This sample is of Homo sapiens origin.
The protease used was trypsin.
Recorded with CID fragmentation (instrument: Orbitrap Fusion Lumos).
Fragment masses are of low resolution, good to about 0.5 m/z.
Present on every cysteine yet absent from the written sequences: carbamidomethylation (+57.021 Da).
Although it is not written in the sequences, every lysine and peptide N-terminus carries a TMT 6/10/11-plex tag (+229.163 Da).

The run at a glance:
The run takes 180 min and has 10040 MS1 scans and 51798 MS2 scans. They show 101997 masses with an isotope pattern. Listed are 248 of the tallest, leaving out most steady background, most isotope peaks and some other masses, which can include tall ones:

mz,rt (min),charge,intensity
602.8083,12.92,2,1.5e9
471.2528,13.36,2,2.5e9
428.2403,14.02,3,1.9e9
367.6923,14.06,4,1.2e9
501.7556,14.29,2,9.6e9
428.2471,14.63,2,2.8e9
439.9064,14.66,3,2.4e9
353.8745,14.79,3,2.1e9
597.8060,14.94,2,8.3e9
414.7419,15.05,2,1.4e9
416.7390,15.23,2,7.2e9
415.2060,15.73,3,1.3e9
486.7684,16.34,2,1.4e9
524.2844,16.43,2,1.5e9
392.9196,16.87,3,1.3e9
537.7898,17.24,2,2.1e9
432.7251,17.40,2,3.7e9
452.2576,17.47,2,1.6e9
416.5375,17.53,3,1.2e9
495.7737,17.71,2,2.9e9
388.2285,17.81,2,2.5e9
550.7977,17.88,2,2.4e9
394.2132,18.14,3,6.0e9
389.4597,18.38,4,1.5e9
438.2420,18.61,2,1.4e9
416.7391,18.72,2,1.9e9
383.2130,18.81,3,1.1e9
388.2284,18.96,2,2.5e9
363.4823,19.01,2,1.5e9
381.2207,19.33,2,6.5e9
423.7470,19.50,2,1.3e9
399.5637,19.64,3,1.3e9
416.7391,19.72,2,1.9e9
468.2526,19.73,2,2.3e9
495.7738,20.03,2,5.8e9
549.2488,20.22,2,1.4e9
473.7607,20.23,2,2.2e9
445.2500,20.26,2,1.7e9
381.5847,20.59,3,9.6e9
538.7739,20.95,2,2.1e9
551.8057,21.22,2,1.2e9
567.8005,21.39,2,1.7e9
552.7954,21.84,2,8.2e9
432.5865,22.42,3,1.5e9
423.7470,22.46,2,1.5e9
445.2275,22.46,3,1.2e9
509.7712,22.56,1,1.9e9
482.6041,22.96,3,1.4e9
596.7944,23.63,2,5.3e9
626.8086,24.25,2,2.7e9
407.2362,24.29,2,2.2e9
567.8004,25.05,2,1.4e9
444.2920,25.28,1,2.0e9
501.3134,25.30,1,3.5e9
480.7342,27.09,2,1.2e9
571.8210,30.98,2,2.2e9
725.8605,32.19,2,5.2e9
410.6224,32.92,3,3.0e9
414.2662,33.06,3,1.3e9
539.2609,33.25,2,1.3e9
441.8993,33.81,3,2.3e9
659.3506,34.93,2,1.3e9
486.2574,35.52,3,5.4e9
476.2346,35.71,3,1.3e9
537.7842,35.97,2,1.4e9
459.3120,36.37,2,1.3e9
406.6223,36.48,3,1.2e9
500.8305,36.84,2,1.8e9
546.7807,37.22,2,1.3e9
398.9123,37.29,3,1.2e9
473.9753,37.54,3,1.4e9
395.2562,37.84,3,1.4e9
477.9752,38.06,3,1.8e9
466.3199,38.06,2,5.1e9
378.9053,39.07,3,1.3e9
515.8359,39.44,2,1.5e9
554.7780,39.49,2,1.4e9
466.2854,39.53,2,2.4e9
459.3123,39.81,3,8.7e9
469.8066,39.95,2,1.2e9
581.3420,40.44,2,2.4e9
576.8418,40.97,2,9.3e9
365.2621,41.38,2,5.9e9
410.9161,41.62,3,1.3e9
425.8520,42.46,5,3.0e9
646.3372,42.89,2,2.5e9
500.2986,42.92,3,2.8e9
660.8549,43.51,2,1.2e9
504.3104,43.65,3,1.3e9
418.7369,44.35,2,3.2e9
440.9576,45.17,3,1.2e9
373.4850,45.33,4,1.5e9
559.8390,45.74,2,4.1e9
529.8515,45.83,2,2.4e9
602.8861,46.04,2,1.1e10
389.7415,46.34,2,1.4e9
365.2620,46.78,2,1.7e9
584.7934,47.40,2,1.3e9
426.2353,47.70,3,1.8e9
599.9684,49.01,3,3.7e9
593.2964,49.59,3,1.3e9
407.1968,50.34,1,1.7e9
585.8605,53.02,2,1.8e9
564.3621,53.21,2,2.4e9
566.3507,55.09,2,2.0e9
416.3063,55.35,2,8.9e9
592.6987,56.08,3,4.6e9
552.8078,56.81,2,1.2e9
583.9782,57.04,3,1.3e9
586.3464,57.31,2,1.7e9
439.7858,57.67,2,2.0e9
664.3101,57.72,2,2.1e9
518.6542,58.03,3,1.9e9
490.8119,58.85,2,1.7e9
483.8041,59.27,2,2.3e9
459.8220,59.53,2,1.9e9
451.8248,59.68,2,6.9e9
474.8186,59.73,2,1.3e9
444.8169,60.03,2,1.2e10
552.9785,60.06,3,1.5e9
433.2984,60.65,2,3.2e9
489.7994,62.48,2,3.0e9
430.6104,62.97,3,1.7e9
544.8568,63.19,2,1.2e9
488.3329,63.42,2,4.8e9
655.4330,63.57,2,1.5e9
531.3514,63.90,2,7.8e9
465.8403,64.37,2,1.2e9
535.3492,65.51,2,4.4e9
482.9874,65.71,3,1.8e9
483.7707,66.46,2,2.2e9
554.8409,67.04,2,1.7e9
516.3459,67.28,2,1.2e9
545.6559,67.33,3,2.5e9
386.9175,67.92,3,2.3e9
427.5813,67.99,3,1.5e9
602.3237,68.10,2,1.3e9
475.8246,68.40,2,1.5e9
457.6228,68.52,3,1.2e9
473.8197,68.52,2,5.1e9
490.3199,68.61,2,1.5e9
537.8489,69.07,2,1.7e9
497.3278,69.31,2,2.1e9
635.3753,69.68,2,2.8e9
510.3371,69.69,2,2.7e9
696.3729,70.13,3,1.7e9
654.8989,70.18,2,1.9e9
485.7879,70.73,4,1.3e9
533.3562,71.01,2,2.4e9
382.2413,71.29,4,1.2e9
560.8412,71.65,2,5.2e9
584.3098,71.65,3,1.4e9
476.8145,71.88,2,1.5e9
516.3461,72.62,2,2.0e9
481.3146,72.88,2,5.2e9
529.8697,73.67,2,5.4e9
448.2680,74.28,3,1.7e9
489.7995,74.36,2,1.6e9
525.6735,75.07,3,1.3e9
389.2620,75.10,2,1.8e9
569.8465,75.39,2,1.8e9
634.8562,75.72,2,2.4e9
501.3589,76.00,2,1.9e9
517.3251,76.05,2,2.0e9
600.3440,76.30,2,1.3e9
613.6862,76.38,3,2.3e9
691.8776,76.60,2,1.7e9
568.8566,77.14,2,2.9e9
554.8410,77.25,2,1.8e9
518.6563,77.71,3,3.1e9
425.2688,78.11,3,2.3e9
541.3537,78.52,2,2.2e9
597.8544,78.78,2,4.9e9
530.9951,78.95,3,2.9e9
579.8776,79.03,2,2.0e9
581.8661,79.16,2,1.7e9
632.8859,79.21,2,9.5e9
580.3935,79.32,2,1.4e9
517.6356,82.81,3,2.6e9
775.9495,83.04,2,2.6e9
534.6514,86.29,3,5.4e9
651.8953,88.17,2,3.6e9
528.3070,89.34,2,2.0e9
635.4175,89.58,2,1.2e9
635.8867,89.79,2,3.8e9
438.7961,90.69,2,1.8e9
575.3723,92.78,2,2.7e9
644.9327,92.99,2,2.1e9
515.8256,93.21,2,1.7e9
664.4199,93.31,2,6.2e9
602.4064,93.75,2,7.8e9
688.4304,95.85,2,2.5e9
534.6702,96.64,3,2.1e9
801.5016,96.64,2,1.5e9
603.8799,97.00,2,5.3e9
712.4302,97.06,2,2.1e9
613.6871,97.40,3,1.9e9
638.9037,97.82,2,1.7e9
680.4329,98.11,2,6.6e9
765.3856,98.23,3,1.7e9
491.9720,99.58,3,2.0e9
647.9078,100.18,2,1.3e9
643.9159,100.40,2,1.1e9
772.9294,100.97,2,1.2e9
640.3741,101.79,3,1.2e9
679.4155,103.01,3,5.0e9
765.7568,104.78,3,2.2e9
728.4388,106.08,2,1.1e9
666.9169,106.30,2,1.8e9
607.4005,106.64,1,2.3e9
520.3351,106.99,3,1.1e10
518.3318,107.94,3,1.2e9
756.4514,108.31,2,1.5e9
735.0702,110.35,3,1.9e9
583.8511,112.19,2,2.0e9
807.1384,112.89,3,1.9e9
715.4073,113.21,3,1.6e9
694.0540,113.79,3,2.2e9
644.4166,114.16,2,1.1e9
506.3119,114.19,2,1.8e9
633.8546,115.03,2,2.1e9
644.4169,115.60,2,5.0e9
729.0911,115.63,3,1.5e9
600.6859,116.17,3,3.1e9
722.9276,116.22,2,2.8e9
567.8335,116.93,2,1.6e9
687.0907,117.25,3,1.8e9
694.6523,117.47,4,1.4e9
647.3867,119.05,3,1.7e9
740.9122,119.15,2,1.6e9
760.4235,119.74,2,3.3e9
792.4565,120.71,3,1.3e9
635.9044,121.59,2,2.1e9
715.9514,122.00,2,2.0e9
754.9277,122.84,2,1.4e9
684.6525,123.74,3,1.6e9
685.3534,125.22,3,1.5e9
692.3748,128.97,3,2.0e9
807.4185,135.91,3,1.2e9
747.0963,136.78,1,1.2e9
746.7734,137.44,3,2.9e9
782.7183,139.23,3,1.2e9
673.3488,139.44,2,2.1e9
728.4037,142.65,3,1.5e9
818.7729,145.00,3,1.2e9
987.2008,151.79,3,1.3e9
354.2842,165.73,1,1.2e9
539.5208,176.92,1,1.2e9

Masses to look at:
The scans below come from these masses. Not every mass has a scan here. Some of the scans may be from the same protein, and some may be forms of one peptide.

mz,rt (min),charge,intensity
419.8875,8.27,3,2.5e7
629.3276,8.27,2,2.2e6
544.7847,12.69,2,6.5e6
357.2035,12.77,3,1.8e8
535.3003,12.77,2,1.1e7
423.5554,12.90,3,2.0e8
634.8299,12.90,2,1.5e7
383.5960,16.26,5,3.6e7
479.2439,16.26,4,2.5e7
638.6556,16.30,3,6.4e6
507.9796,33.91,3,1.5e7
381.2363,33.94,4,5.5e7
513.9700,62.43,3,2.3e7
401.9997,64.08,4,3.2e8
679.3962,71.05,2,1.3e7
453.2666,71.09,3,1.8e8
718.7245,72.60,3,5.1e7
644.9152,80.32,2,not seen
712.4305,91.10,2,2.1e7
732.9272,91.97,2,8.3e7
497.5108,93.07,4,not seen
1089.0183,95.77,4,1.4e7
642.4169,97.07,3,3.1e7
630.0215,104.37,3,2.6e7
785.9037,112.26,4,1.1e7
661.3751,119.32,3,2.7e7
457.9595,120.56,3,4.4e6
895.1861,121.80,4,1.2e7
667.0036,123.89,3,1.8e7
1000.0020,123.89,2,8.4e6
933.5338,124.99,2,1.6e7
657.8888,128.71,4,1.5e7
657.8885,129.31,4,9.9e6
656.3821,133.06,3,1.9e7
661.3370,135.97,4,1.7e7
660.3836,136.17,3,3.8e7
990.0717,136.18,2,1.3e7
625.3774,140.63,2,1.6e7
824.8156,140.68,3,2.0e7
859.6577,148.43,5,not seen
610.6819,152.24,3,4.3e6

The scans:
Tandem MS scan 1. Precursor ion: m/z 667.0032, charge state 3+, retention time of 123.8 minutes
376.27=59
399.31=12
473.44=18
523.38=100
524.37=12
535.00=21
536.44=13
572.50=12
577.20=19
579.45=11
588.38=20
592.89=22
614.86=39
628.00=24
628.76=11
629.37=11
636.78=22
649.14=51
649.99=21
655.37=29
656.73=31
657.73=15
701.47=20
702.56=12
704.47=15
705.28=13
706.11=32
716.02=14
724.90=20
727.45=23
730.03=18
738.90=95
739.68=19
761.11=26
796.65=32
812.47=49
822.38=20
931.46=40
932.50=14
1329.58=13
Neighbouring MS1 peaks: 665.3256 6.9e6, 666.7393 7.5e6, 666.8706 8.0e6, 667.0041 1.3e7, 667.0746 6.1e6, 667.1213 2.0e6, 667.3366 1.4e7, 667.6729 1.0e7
Peptide matches:
* YYFNNPEDGFFK - high, 99%
Ions assigned:
376.27	y1
523.38	y2
524.37	y2+i
535.00	y7^2
579.45	b7^2
628.00	b8-H2O^2
636.78	b8^2
649.14	y9^2
727.45	y4
730.03	b10-H2O^2
738.90	b10^2
812.47	b11^2
931.46	b5
932.50	b5+i
1329.58	b9

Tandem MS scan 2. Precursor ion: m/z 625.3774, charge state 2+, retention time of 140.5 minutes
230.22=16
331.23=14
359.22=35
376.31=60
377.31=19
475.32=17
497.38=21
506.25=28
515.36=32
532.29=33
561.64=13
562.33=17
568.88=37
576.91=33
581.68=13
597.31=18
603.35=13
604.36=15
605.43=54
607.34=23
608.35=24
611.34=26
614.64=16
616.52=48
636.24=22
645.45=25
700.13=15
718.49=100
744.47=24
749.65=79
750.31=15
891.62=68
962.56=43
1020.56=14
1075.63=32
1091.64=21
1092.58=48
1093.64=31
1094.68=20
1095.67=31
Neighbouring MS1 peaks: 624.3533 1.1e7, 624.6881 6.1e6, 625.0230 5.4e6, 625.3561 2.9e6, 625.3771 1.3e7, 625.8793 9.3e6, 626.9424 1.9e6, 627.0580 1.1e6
Peptide matches:
* EFVLPFLR - high, 99%
Ions assigned:
331.23	a1
359.22	b1
506.25	b2
532.29	y4
605.43	b3
616.52	precursor-H2O^2
645.45	y5
718.49	b4
744.47	y6
891.62	y7
962.56	b6
1075.63	b7

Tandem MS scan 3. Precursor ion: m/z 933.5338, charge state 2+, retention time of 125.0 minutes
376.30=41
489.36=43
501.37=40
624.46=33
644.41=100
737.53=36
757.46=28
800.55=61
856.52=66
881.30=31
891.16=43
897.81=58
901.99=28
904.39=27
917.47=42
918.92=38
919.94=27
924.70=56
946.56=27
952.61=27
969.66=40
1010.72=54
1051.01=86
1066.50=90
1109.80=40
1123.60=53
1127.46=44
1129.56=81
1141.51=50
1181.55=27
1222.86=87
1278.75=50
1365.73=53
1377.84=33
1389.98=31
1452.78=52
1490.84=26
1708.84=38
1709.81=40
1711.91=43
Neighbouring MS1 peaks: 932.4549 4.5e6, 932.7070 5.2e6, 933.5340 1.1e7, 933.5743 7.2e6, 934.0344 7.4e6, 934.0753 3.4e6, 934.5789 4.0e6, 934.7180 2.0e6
Peptide matches:
* ALSPSDSLEIFTK - high, 99%
Ions assigned:
376.30	y1
501.37	b3
624.46	y3
737.53	y4
800.55	b6
924.70	precursor-H2O^2
1066.50	y7
1129.56	b9
1181.55	y8
1365.73	y10
1452.78	y11
1490.84	b12

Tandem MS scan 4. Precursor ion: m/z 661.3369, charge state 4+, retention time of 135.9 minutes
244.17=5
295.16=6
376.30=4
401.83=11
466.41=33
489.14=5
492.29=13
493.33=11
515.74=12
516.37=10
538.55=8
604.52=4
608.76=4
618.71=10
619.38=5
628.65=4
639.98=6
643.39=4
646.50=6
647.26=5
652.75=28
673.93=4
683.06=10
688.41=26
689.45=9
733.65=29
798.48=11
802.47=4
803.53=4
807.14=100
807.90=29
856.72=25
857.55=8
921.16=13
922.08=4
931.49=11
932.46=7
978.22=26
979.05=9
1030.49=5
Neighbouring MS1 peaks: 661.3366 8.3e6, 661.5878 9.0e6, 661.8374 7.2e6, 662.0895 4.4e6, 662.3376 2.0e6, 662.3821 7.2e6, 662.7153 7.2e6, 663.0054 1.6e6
Peptide matches:
* DFPVNEVFTQFLADNHHQVR - high, 99%
Ions assigned:
401.83	b5^2
466.41	b6^2
492.29	b2
515.74	b7^2
538.55	y13^3
618.71	y10^2
652.75	y16^3
673.93	y11-H2O^2
683.06	y11^2
688.41	b4
689.45	b4+i
733.65	y12^2
802.47	b5
807.14	y13^2
856.72	y14^2
921.16	y15^2
931.49	b6
932.46	b6+i
978.22	y16^2
1030.49	b7

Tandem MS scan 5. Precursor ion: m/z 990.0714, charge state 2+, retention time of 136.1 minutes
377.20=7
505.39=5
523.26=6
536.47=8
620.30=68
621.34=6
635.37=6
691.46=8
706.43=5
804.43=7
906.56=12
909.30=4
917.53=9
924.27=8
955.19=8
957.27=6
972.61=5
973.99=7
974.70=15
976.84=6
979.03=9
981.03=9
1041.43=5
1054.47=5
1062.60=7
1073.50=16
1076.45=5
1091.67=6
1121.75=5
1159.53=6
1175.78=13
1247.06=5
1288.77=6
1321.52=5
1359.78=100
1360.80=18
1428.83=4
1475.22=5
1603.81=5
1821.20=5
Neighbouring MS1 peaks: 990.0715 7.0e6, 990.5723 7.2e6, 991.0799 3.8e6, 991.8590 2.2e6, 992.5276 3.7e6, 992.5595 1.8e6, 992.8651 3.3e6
Peptide matches:
* FGAN[Deamidated]AILGVSLAVCK - high, 98%
Ions assigned:
377.20	b1
505.39	b3
536.47	y2
620.30	b4
621.34	b4+i
635.37	y3
691.46	b5
706.43	y4
804.43	b6
906.56	y6
917.53	b7
974.70	b8
981.03	precursor-H2O^2
1062.60	y8
1073.50	b9
1175.78	y9
1288.77	y10
1359.78	y11
1360.80	y11+i
1603.81	b14

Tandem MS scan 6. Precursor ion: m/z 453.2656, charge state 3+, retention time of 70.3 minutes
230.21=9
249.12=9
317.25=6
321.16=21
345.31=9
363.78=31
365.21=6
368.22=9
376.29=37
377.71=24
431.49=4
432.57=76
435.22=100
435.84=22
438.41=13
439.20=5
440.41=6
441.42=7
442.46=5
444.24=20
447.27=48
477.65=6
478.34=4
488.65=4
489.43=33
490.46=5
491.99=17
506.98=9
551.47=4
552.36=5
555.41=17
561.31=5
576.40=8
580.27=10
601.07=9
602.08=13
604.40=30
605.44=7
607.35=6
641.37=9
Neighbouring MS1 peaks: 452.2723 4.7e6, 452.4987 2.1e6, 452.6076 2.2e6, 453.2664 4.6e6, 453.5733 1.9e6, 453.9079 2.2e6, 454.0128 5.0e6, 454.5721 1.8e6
Peptide matches:
* STADLHQK - fairly high, 95%
Ions assigned:
317.25	b1
376.29	y1
377.71	y4^2
435.22	y5^2
447.27	precursor-H2O^3
489.43	b3
490.46	b3+i
491.99	b7^2
604.40	b4
605.44	b4+i
641.37	y3

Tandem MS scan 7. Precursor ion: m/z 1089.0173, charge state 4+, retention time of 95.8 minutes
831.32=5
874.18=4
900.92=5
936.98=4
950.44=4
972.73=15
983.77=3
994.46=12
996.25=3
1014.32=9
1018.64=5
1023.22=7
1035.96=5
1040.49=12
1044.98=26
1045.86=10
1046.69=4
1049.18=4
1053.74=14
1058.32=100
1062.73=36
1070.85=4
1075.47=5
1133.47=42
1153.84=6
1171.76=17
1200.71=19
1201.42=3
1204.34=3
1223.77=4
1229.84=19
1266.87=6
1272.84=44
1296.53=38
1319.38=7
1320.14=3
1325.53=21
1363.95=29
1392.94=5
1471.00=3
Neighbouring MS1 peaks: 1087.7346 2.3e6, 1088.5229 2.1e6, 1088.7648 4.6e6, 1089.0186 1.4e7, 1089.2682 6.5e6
Peptide matches:
* GLAAEDSGGDSKDLSEVSETTESTDVKDSSEASDSAS selected as M+2 - low, 60%
Ions assigned:
996.25	b16^2
1153.84	b19^2
1200.71	b29^3
1204.34	b20^2

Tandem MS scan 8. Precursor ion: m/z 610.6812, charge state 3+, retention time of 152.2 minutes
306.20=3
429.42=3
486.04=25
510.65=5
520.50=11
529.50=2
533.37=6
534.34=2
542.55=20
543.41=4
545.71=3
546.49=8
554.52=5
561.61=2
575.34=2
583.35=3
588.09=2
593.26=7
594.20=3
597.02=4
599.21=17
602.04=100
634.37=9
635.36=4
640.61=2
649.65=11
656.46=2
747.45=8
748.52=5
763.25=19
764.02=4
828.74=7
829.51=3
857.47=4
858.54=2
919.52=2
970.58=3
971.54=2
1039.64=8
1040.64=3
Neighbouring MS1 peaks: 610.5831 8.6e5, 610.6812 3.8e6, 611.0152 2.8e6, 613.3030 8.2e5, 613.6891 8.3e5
Peptide matches:
* QEQLELLITNLMR - high, 99%
Ions assigned:
306.20	y2
486.04	b6^2
533.37	y4
534.34	y4+i
542.55	b7^2
599.21	b8^2
634.37	y5
635.36	y5+i
649.65	b9^2
747.45	y6
748.52	y6+i
763.25	b11^2
857.47	b5
858.54	b5+i
970.58	b6
971.54	b6+i

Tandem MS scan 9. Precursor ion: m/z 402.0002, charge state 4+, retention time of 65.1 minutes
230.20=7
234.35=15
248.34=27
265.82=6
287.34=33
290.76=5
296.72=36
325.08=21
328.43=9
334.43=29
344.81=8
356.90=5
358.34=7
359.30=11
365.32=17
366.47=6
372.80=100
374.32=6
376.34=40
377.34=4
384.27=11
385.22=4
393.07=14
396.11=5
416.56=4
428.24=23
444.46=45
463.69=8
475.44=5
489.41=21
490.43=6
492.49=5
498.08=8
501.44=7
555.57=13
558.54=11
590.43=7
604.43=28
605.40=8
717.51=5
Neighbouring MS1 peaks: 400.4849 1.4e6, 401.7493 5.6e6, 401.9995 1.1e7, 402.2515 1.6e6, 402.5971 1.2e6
Peptide matches:
* YPIREDLLK - fairly high, 90%
Ions assigned:
358.34	y1-H2O
359.30	y4^2 or y1-NH3
365.32	a1
372.80	y7^3
376.34	y1
377.34	y1+i
393.07	b1
444.46	b5^2
489.41	y2
558.54	y7^2
717.51	y4

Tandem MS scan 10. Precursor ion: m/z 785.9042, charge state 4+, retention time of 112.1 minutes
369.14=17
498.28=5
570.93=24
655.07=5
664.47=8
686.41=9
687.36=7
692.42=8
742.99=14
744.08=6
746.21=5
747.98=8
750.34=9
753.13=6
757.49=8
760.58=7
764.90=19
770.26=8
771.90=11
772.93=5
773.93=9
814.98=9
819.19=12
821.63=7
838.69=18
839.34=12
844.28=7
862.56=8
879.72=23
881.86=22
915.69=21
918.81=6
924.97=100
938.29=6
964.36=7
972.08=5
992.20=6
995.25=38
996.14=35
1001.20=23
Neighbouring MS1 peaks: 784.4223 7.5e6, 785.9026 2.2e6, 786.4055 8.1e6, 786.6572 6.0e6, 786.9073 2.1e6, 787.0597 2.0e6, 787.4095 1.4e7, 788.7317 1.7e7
Peptide matches:
* VEVEVEVKEEENEIREDEEPPR - high, 99%
Ions assigned:
369.14	y3
498.28	y4
570.93	y9^2
686.41	b4
692.42	y11^2
747.98	y12-H2O^2
750.34	b9^2
814.98	b10^2
819.19	y18^3
821.63	y13^2
879.72	b11^2
881.86	b18^3
924.97	b19^3
938.29	y21^3
992.20	b13-H2O^2
1001.20	b13^2

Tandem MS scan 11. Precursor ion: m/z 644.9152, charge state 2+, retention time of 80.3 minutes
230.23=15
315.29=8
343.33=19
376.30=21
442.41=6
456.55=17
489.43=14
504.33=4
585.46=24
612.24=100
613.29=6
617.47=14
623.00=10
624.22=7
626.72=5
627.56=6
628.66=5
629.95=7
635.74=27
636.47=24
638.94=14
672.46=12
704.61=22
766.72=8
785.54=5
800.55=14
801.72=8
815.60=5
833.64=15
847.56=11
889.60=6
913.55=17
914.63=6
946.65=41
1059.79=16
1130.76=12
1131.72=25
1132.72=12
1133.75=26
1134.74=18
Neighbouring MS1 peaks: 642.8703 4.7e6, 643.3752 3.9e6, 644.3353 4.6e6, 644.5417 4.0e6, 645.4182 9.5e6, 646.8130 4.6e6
Peptide matches:
* LLESQIK - high, 98%
Ions assigned:
315.29	a1
343.33	b1
376.30	y1
456.55	b2
489.43	y2
585.46	b3
617.47	y3
672.46	b4
704.61	y4
800.55	b5
801.72	b5+i
815.60	y5-H2O
833.64	y5
913.55	b6
914.63	b6+i
946.65	y6

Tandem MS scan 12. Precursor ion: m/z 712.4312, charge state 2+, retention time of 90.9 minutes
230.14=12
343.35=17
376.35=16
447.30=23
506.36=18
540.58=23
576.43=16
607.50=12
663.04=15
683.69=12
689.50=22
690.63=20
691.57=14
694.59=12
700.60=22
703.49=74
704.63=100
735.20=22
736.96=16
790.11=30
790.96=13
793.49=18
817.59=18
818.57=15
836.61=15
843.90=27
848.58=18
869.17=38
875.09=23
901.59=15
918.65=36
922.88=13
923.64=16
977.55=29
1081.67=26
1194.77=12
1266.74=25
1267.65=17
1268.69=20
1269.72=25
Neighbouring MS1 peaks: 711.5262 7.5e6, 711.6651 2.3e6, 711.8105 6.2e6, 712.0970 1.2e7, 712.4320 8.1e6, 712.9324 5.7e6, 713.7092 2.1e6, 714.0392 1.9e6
Peptide matches:
* LYTQLEAK - high, 99%
Ions assigned:
343.35	b1
376.35	y1
447.30	y2
506.36	b2
576.43	y3
607.50	b3
689.50	y4
703.49	precursor-H2O^2
817.59	y5
848.58	b5
901.59	y6-NH3
918.65	y6
977.55	b6
1081.67	y7

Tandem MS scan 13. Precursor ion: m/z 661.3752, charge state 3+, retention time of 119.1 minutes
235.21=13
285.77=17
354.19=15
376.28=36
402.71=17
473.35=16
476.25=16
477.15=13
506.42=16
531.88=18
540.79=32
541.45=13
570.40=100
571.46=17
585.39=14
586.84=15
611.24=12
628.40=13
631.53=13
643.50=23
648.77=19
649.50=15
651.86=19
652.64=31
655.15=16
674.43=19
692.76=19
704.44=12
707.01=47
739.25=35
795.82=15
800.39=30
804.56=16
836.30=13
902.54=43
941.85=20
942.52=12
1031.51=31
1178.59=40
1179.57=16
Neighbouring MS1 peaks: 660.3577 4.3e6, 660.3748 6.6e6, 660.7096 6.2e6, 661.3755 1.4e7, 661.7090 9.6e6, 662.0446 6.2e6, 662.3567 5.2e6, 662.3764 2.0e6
Peptide matches:
* YLPALDEFPHPPK - high, 99%
Ions assigned:
285.77	y3^2
354.19	y4^2
376.28	y1
402.71	y5^2
473.35	y2
476.25	y6^2
506.42	b2
531.88	y7-H2O^2
540.79	y7^2
570.40	y3
571.46	y3+i
585.39	b3-H2O
655.15	y9^2
674.43	b4
707.01	b10^2
739.25	y11^2
795.82	y12^2
804.56	y5
902.54	b6
1031.51	b7
1178.59	b8
1179.57	b8+i

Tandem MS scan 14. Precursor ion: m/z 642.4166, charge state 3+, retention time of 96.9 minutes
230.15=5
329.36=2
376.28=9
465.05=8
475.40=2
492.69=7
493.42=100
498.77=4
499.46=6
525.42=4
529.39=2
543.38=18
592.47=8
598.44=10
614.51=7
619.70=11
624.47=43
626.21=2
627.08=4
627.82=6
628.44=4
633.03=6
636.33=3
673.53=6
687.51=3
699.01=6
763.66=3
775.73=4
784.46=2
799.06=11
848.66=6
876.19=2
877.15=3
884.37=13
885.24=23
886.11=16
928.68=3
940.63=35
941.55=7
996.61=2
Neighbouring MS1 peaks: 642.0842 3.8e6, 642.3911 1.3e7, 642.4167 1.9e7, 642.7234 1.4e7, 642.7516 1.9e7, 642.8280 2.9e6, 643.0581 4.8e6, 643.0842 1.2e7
Peptide matches:
* IGLKDPTVPAVK - fairly high, 90%
Ions assigned:
376.28	y1
475.40	y2
493.42	b5^2
529.39	y3-NH3
592.47	b7^2
763.66	y10^2
775.73	b11^2
940.63	y7
941.55	y7+i

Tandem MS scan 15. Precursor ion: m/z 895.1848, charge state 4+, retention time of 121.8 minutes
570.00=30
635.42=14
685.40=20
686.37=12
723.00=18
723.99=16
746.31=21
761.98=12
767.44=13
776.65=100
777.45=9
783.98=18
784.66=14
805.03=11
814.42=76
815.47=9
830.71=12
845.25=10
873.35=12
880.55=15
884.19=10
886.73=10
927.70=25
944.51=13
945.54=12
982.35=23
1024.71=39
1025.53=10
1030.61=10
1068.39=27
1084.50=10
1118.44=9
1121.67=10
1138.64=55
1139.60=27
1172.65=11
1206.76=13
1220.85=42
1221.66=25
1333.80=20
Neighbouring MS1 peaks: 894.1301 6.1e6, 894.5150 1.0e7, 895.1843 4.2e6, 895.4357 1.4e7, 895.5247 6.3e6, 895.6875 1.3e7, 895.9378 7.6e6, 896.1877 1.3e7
Peptide matches:
* NARPEDLMNMQHCNLLCLPENYQMK - fairly high, 90%
Ions assigned:
570.00	y7^2 or b8-H2O^2
635.42	y3
776.65	b17^3
814.42	b18^3
1024.71	b23^3 or y14^2
1068.39	b24^3
1084.50	b16^2
1138.64	y7
1220.85	b18^2
1333.80	y19^2 or b20^2

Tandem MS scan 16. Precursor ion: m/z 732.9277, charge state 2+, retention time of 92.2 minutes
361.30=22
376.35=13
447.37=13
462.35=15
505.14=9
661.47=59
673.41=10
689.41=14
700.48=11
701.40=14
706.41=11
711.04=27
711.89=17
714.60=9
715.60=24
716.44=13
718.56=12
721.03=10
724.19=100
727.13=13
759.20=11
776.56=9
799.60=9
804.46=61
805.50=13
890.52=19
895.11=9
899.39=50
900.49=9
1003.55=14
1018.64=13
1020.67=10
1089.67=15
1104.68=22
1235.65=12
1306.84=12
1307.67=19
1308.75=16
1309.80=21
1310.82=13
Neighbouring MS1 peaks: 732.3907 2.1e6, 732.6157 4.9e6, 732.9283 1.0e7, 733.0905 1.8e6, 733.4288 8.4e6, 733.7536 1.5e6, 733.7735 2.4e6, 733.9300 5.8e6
Peptide matches:
* MTLNDTLAK - high, 99%
Ions assigned:
361.30	b1
376.35	y1
447.37	y2
462.35	b2
661.47	y4
689.41	b4
724.19	precursor-H2O^2
776.56	y5
804.46	b5
805.50	b5+i
890.52	y6
1003.55	y7
1018.64	b7
1089.67	b8
1104.68	y8

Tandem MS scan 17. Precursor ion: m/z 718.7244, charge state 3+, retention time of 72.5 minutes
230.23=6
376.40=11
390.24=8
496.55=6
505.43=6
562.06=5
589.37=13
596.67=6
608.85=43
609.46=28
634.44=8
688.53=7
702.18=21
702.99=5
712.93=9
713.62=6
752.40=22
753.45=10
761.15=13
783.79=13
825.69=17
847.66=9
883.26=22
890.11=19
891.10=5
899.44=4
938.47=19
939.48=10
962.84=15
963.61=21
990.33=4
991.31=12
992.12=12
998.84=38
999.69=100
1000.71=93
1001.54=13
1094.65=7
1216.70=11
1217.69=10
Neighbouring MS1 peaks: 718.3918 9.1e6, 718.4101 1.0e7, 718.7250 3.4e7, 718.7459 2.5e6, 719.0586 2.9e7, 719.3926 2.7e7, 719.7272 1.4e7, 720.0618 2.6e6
Peptide matches:
* CAQYWPQKEEK - high, 99%
Ions assigned:
376.40	y1
390.24	b1
496.55	y4^2
505.43	y2
589.37	b3
608.85	y6^2
634.44	y3
702.18	y7^2
712.93	precursor-H2O^3
752.40	b4
753.45	b4+i
761.15	b8^2
783.79	y8^2
825.69	b9^2
847.66	y9^2
883.26	y10^2
890.11	b10^2
938.47	b5
939.48	b5+i
1216.70	y6
1217.69	y6+i

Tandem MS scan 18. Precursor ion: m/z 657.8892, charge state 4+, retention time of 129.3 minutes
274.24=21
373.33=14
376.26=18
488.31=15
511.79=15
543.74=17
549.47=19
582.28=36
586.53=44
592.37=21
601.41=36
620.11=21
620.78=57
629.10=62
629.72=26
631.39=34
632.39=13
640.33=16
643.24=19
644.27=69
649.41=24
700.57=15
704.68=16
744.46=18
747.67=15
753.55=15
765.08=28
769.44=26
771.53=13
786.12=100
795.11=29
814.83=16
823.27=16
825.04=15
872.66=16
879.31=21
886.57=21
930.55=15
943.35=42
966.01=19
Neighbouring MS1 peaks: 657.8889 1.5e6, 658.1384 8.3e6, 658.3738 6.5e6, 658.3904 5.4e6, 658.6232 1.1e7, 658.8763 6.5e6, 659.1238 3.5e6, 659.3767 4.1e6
Peptide matches:
* RVLLPTRPAPPTVEQILEDVR - high, 99%
Ions assigned:
274.24	y2
582.28	b8^2
586.53	b14^3
601.41	y10^2
629.10	b15^3
631.39	y5
632.39	y5+i
640.33	y17^3
704.68	b17^3
744.46	y6
747.67	b18^3
765.08	b12^2
786.12	b19^3
814.83	b13^2
872.66	y7
879.31	b14^2
943.35	b15^2

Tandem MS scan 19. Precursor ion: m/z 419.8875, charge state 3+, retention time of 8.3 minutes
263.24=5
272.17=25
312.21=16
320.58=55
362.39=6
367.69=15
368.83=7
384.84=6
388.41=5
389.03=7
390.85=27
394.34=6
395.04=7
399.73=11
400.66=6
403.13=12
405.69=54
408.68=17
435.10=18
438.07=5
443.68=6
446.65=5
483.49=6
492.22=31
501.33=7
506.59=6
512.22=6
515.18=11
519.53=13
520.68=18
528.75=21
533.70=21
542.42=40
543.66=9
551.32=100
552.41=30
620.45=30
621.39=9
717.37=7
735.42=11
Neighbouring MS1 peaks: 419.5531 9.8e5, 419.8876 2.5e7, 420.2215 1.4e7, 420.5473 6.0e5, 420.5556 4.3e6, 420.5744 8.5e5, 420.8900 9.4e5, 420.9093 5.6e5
Peptide matches:
* HRDTENTR - high, 99%
Ions assigned:
435.10	b5^2
446.65	y7^2
492.22	b6^2
519.53	y4
533.70	b7-H2O^2
542.42	b7^2
620.45	y5
621.39	y5+i
735.42	y6

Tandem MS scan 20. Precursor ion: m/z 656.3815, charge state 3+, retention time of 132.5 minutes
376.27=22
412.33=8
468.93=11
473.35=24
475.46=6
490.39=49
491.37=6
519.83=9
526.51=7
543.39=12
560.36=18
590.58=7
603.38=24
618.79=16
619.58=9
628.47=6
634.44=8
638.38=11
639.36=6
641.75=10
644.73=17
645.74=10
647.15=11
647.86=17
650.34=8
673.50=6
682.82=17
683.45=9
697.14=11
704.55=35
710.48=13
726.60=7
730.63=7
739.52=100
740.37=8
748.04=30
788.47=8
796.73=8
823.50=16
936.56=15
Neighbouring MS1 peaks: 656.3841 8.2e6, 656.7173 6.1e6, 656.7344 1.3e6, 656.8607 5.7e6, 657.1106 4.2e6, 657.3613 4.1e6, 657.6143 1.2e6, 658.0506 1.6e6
Peptide matches:
* YFGILLDQGQLNK - high, 99%
Ions assigned:
376.27	y1
468.93	b6^2
490.39	y2
491.37	y2+i
526.51	b7^2
590.58	b8^2
603.38	y3
618.79	b9^2
650.34	precursor-H2O^3
682.82	b10^2
710.48	b4
730.63	b11-H2O^2
739.52	b11^2
788.47	y5
796.73	b12^2
823.50	b5
936.56	b6

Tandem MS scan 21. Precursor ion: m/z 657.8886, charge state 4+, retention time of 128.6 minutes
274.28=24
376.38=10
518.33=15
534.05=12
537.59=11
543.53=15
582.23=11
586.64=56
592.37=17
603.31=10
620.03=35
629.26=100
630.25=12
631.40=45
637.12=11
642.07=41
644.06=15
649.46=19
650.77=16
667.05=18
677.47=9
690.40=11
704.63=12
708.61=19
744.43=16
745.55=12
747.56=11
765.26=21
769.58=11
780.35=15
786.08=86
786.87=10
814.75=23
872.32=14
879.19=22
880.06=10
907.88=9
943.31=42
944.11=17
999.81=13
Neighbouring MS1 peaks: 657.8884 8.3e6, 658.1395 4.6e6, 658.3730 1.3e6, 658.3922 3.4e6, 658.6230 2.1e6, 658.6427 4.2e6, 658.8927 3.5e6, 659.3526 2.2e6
Same precursor as scan 18. The peaks in common include that scan's b14^2, b14^3, b15^2, b15^3, b19^3, y2, y5 and y6.
Peptide matches:
* RVLLPTRPAPPTVEQILEDVR - high, 99%
Ions assigned:
274.28	y2
518.33	y4
582.23	b8^2
586.64	b14^3
592.37	y10-H2O^2
629.26	b15^3
631.40	y5
667.05	b16^3
744.43	y6
765.26	b12^2
786.08	b19^3
814.75	b13^2
879.19	b14^2
943.31	b15^2
999.81	b16^2

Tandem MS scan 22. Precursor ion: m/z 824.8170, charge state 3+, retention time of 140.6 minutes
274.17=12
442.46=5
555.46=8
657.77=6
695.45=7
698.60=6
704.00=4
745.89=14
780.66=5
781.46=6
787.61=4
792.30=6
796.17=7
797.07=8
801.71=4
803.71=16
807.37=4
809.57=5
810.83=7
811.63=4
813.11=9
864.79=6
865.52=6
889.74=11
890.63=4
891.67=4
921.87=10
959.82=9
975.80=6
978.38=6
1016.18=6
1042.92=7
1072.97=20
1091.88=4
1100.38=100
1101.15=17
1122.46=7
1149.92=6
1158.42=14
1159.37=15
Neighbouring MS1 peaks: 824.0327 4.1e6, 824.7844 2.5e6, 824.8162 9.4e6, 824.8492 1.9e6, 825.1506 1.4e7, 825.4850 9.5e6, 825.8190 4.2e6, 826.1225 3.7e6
Peptide matches:
* VLLPTRPAPPTVEQILEDVR - high, 99%
Ions assigned:
274.17	y2
442.46	b2
555.46	b3
698.60	y12^2
891.67	b6-H2O
921.87	b15^2
959.82	y17^2
978.38	b16^2
1016.18	y18^2
1042.92	b17^2
1072.97	y19^2
1100.38	b18^2 or y9
1149.92	b19^2

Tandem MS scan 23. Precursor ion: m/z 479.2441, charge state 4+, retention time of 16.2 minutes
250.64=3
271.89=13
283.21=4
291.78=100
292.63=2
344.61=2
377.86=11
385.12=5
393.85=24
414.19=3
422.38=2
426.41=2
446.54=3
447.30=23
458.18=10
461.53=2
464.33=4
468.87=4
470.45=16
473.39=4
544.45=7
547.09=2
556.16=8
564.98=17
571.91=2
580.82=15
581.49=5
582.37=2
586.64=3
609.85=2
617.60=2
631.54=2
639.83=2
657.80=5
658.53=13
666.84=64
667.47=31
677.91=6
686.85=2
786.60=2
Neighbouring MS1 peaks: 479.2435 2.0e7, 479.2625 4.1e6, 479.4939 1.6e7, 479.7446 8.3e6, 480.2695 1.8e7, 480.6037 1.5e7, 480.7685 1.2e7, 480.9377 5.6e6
Peptide matches:
* RREDQMDGDGPRPR - high, 99%
Ions assigned:
271.89	b2^2
291.78	y5^2
377.86	y7^2
393.85	b4^2
564.98	y10^2
580.82	b7^2 or b13^3
666.84	b9^2

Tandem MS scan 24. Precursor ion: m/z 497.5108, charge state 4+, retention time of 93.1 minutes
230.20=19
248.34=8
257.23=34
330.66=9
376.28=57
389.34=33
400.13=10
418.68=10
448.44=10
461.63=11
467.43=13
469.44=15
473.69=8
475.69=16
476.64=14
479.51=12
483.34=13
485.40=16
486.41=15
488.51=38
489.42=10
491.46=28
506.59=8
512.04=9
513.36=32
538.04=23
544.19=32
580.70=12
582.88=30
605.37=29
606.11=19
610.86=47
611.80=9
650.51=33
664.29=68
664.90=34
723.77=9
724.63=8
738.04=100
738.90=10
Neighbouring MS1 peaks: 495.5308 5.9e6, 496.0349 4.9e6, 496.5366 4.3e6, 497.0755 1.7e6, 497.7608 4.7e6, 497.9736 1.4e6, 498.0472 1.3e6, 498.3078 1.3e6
Peptide matches:
* MGFRDEAAGYFHK - high, 99%
Ions assigned:
257.23	y2^2
376.28	y1
400.13	b2-H2O
418.68	b5^2
483.34	b6^2
512.04	y7^2
513.36	y2
582.88	b9^2
664.29	b10^2
738.04	b11^2

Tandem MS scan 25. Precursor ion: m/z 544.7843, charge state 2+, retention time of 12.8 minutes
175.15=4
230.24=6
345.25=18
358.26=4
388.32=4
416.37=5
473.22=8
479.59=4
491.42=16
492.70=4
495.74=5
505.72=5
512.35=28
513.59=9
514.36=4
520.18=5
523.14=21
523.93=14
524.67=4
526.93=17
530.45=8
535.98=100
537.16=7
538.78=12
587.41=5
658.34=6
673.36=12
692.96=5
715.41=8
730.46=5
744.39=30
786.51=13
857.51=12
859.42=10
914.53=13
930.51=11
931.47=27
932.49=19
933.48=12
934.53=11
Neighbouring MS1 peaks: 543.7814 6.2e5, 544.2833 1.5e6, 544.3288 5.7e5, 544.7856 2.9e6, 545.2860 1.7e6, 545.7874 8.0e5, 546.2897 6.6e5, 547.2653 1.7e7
Peptide matches:
* DAGGGAGAAGR - high, 99%
Ions assigned:
175.15	y1
345.25	b1
388.32	a2
416.37	b2
473.22	b3
512.35	b4-H2O
530.45	b4
535.98	precursor-H2O^2
587.41	b5
658.34	b6
673.36	y9
715.41	b7
744.39	y10
786.51	b8
857.51	b9
914.53	b10

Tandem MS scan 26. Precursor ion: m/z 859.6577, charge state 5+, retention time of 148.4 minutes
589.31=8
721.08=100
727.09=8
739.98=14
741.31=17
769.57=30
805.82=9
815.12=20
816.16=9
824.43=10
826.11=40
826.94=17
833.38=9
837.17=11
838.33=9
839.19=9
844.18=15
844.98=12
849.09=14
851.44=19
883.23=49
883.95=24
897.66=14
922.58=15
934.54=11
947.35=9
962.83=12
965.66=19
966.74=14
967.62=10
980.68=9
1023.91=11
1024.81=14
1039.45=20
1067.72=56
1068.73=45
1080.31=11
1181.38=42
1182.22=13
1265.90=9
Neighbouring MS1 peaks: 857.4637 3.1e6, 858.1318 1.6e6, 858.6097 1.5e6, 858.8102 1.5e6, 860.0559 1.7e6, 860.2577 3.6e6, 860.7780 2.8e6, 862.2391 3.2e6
Peptide matches:
* FQEHLQLQNLGINPANIGFSTLTMESDKFICIR selected as M+1 - fairly high, 85%
Ions assigned:
769.57	b11^2
815.12	y11^2
826.11	b12^2
883.23	b13^2
965.66	y14^2
1023.91	b16^2
1067.72	y16^2
1181.38	y18^2

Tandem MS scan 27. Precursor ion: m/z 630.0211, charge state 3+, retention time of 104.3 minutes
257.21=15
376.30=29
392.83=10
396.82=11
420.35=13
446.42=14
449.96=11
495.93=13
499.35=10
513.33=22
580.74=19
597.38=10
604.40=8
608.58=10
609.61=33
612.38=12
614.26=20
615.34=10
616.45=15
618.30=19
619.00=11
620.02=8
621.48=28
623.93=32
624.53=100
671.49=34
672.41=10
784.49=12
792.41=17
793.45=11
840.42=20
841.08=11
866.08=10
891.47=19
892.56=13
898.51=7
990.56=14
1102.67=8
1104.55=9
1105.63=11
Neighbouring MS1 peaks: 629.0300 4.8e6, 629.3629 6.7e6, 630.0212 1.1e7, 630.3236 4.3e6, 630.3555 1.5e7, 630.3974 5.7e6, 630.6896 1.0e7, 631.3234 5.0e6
Peptide matches:
* MCSLAVVNLGTHK - high, 99%
Ions assigned:
257.21	y2^2
376.30	y1
392.83	y5^2
396.82	b5^2
446.42	b6^2
449.96	y6^2
495.93	b7^2
499.35	y7^2
513.33	y2
597.38	y3-NH3
609.61	b9^2
614.26	y3
615.34	y3+i
623.93	precursor-H2O^3
671.49	y4
672.41	y4+i
784.49	y5
792.41	b5
793.45	b5+i
891.47	b6
892.56	b6+i
898.51	y6
990.56	b7
1104.55	b8

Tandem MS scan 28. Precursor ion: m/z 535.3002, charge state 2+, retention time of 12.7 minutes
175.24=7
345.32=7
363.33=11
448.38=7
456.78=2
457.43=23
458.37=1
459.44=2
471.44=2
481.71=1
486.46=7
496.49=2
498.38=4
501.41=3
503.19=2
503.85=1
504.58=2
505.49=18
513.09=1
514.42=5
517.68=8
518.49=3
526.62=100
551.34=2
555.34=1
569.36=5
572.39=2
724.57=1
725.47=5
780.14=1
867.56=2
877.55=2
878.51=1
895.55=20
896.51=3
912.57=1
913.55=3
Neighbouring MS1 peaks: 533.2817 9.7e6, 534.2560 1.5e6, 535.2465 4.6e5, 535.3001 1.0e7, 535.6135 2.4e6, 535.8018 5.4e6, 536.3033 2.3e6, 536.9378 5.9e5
Peptide matches:
* DRAPPER - fairly high, 90%
Ions assigned:
175.24	y1
345.32	b1
363.33	y6^2
448.38	b6^2
498.38	y4
501.41	b2
526.62	precursor-H2O^2
555.34	b3-NH3
569.36	y5
572.39	b3
725.47	y6
877.55	b6-H2O
895.55	b6
896.51	b6+i

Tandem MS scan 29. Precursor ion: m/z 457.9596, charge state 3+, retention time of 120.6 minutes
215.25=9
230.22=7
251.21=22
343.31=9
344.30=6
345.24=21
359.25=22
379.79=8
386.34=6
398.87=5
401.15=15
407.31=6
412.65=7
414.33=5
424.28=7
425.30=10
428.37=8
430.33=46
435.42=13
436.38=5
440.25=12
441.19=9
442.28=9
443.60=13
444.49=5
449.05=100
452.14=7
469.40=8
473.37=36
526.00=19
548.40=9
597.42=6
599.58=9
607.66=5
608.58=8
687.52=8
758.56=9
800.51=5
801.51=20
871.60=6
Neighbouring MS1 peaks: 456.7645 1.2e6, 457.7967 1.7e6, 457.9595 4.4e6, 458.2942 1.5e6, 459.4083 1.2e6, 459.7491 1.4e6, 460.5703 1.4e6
Peptide matches:
* RDLPLLLFR - high, 99%
Ions assigned:
251.21	b2^2
379.79	y6^2
386.34	b1
435.42	y3
452.14	precursor-H2O^3
469.40	b6^2
473.37	a2
526.00	b7^2
548.40	y4
597.42	b3-NH3
599.58	b8^2
758.56	y6
871.60	y7

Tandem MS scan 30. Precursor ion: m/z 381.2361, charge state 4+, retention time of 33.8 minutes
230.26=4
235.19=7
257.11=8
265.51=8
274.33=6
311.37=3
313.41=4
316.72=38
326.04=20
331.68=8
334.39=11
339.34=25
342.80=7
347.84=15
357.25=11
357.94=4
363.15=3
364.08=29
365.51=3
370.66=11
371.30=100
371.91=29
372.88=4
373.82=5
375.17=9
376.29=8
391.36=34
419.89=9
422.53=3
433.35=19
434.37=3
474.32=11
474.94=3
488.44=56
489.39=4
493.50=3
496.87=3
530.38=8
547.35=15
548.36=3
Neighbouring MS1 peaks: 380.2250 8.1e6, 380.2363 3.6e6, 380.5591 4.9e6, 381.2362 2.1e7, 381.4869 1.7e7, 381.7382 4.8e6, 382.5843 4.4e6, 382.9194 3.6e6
Peptide matches:
* RILEPHNGK - fairly high, 95%
Ions assigned:
342.80	y4^2
371.30	b4^2
391.36	y5^2
419.89	b5^2
433.35	y2
434.37	y2+i
488.44	b6^2
547.35	y3
548.36	y3+i

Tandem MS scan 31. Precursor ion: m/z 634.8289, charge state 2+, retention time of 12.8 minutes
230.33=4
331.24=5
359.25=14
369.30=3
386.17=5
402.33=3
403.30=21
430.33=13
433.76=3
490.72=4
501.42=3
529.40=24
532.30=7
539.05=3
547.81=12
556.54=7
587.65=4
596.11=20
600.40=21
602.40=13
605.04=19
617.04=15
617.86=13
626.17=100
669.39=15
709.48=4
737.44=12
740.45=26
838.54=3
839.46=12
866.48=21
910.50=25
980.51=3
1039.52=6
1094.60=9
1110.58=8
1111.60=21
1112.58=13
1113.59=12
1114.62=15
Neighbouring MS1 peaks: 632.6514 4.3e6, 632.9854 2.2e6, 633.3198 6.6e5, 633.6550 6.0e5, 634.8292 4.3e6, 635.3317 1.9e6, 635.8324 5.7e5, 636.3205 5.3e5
Peptide matches:
* EAVAHENNR - high, 99%
Ions assigned:
331.24	a1
359.25	b1
369.30	b5^2
386.17	y3-NH3
402.33	a2
403.30	y3
430.33	b2
433.76	b6^2
501.42	a3
529.40	b3
532.30	y4
547.81	b8^2
600.40	b4
626.17	precursor-H2O^2
669.39	y5
709.48	a5
737.44	b5
740.45	y6
838.54	a6
839.46	y7
866.48	b6
910.50	y8
980.51	b7
1094.60	b8

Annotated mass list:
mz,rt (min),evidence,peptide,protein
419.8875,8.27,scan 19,HRDTENTR,ZFP91
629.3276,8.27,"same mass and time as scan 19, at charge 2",HRDTENTR,ZFP91
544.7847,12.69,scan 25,DAGGGAGAAGR,PRMT9
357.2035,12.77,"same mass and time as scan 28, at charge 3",DRAPPER,NXF1
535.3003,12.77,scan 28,DRAPPER,NXF1
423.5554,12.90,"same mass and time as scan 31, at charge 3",EAVAHENNR,NAPG
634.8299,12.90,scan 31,EAVAHENNR,NAPG
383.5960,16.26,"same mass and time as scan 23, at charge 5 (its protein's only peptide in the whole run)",RREDQMDGDGPRPR,SURF2 (rests on one peptide)
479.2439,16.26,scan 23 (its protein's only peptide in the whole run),RREDQMDGDGPRPR,SURF2 (rests on one peptide)
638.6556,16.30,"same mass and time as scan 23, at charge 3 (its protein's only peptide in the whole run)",RREDQMDGDGPRPR,SURF2 (rests on one peptide)
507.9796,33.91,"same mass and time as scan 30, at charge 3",RILEPHNGK,PTPN1
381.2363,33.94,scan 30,RILEPHNGK,PTPN1
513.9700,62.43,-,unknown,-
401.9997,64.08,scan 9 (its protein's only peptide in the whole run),YPIREDLLK,DERA (rests on one peptide)
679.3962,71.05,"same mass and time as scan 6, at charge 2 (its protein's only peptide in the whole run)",STADLHQK,NOSTRIN (rests on one peptide)
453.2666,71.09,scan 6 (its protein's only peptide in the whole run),STADLHQK,NOSTRIN (rests on one peptide)
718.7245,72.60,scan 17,CAQYWPQKEEK,PTPN1
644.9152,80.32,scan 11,LLESQIK,SYNE2
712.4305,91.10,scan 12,LYTQLEAK,SYNE2
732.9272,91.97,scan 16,MTLNDTLAK,UACA
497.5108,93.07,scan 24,MGFRDEAAGYFHK,PRMT9
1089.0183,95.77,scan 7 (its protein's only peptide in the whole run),GLAAEDSGGDSKDLSEVSETTESTDVKDSSEASDSAS selected as M+2 (uncertain),"NAA10, if the peptide is right (rests on one peptide)"
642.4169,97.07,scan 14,IGLKDPTVPAVK,SYNE2
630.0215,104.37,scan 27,MCSLAVVNLGTHK,GEMIN4
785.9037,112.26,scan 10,VEVEVEVKEEENEIREDEEPPR,ZFP91
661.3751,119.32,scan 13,YLPALDEFPHPPK,GEMIN4
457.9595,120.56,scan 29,RDLPLLLFR,PHGDH
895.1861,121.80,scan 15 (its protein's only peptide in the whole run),NARPEDLMNMQHCNLLCLPENYQMK,NAA10 (rests on one peptide)
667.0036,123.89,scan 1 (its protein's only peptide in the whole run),YYFNNPEDGFFK,EMC3 (rests on one peptide)
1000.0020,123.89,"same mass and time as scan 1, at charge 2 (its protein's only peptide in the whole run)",YYFNNPEDGFFK,EMC3 (rests on one peptide)
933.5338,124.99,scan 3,ALSPSDSLEIFTK,SYNE2
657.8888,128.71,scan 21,RVLLPTRPAPPTVEQILEDVR,C19orf25
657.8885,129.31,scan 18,RVLLPTRPAPPTVEQILEDVR,C19orf25
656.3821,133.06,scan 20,YFGILLDQGQLNK,CLTC (or a close relative)
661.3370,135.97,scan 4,DFPVNEVFTQFLADNHHQVR,ATM
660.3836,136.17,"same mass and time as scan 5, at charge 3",FGAN[Deamidated]AILGVSLAVCK,ENO1 (or a close relative)
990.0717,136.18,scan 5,FGAN[Deamidated]AILGVSLAVCK,ENO1 (or a close relative)
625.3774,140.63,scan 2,EFVLPFLR,GEMIN4
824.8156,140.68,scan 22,VLLPTRPAPPTVEQILEDVR,C19orf25
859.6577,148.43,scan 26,FQEHLQLQNLGINPANIGFSTLTMESDKFICIR selected as M+1,CLTC
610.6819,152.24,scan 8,QEQLELLITNLMR,SPDL1

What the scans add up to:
- Scans 2, 13 and 27: 3 peptides of Gem-associated protein 4 (GEMIN4, P57678). These scans cover residues 189-201, 564-576 and 654-661 of its 1058 residues.
- Scans 3, 11, 12 and 14: 4 peptides of Nesprin-2 (SYNE2, Q8WXH0). These scans cover residues 1453-1464, 1770-1782, 2461-2468 and 2595-2601 of its 6885 residues.
- Scans 10 and 19: 2 peptides of E3 ubiquitin-protein ligase ZFP91 (ZFP91, Q96JP5). These scans cover residues 162-169 and 264-285 of its 570 residues.
- Scans 17 and 30: 2 peptides of Tyrosine-protein phosphatase non-receptor type 1 (PTPN1, P18031). These scans cover residues 121-131 and 315-323 of its 435 residues.
- Scans 18, 21 and 22: 2 peptides of UPF0449 protein C19orf25 (C19orf25, Q9UFG5). These scans cover residues 8-28 of its 118 residues.
- Scans 20 and 26: 2 peptides of Clathrin heavy chain 1 (CLTC, Q00610). These scans cover residues 9-41 and 417-429 of its 1675 residues. 1 of the peptides could also come from a close relative.
- Scans 24 and 25: 2 peptides of Protein arginine N-methyltransferase 9 (PRMT9, Q6P2P2). These scans cover residues 11-21 and 114-126 of its 845 residues.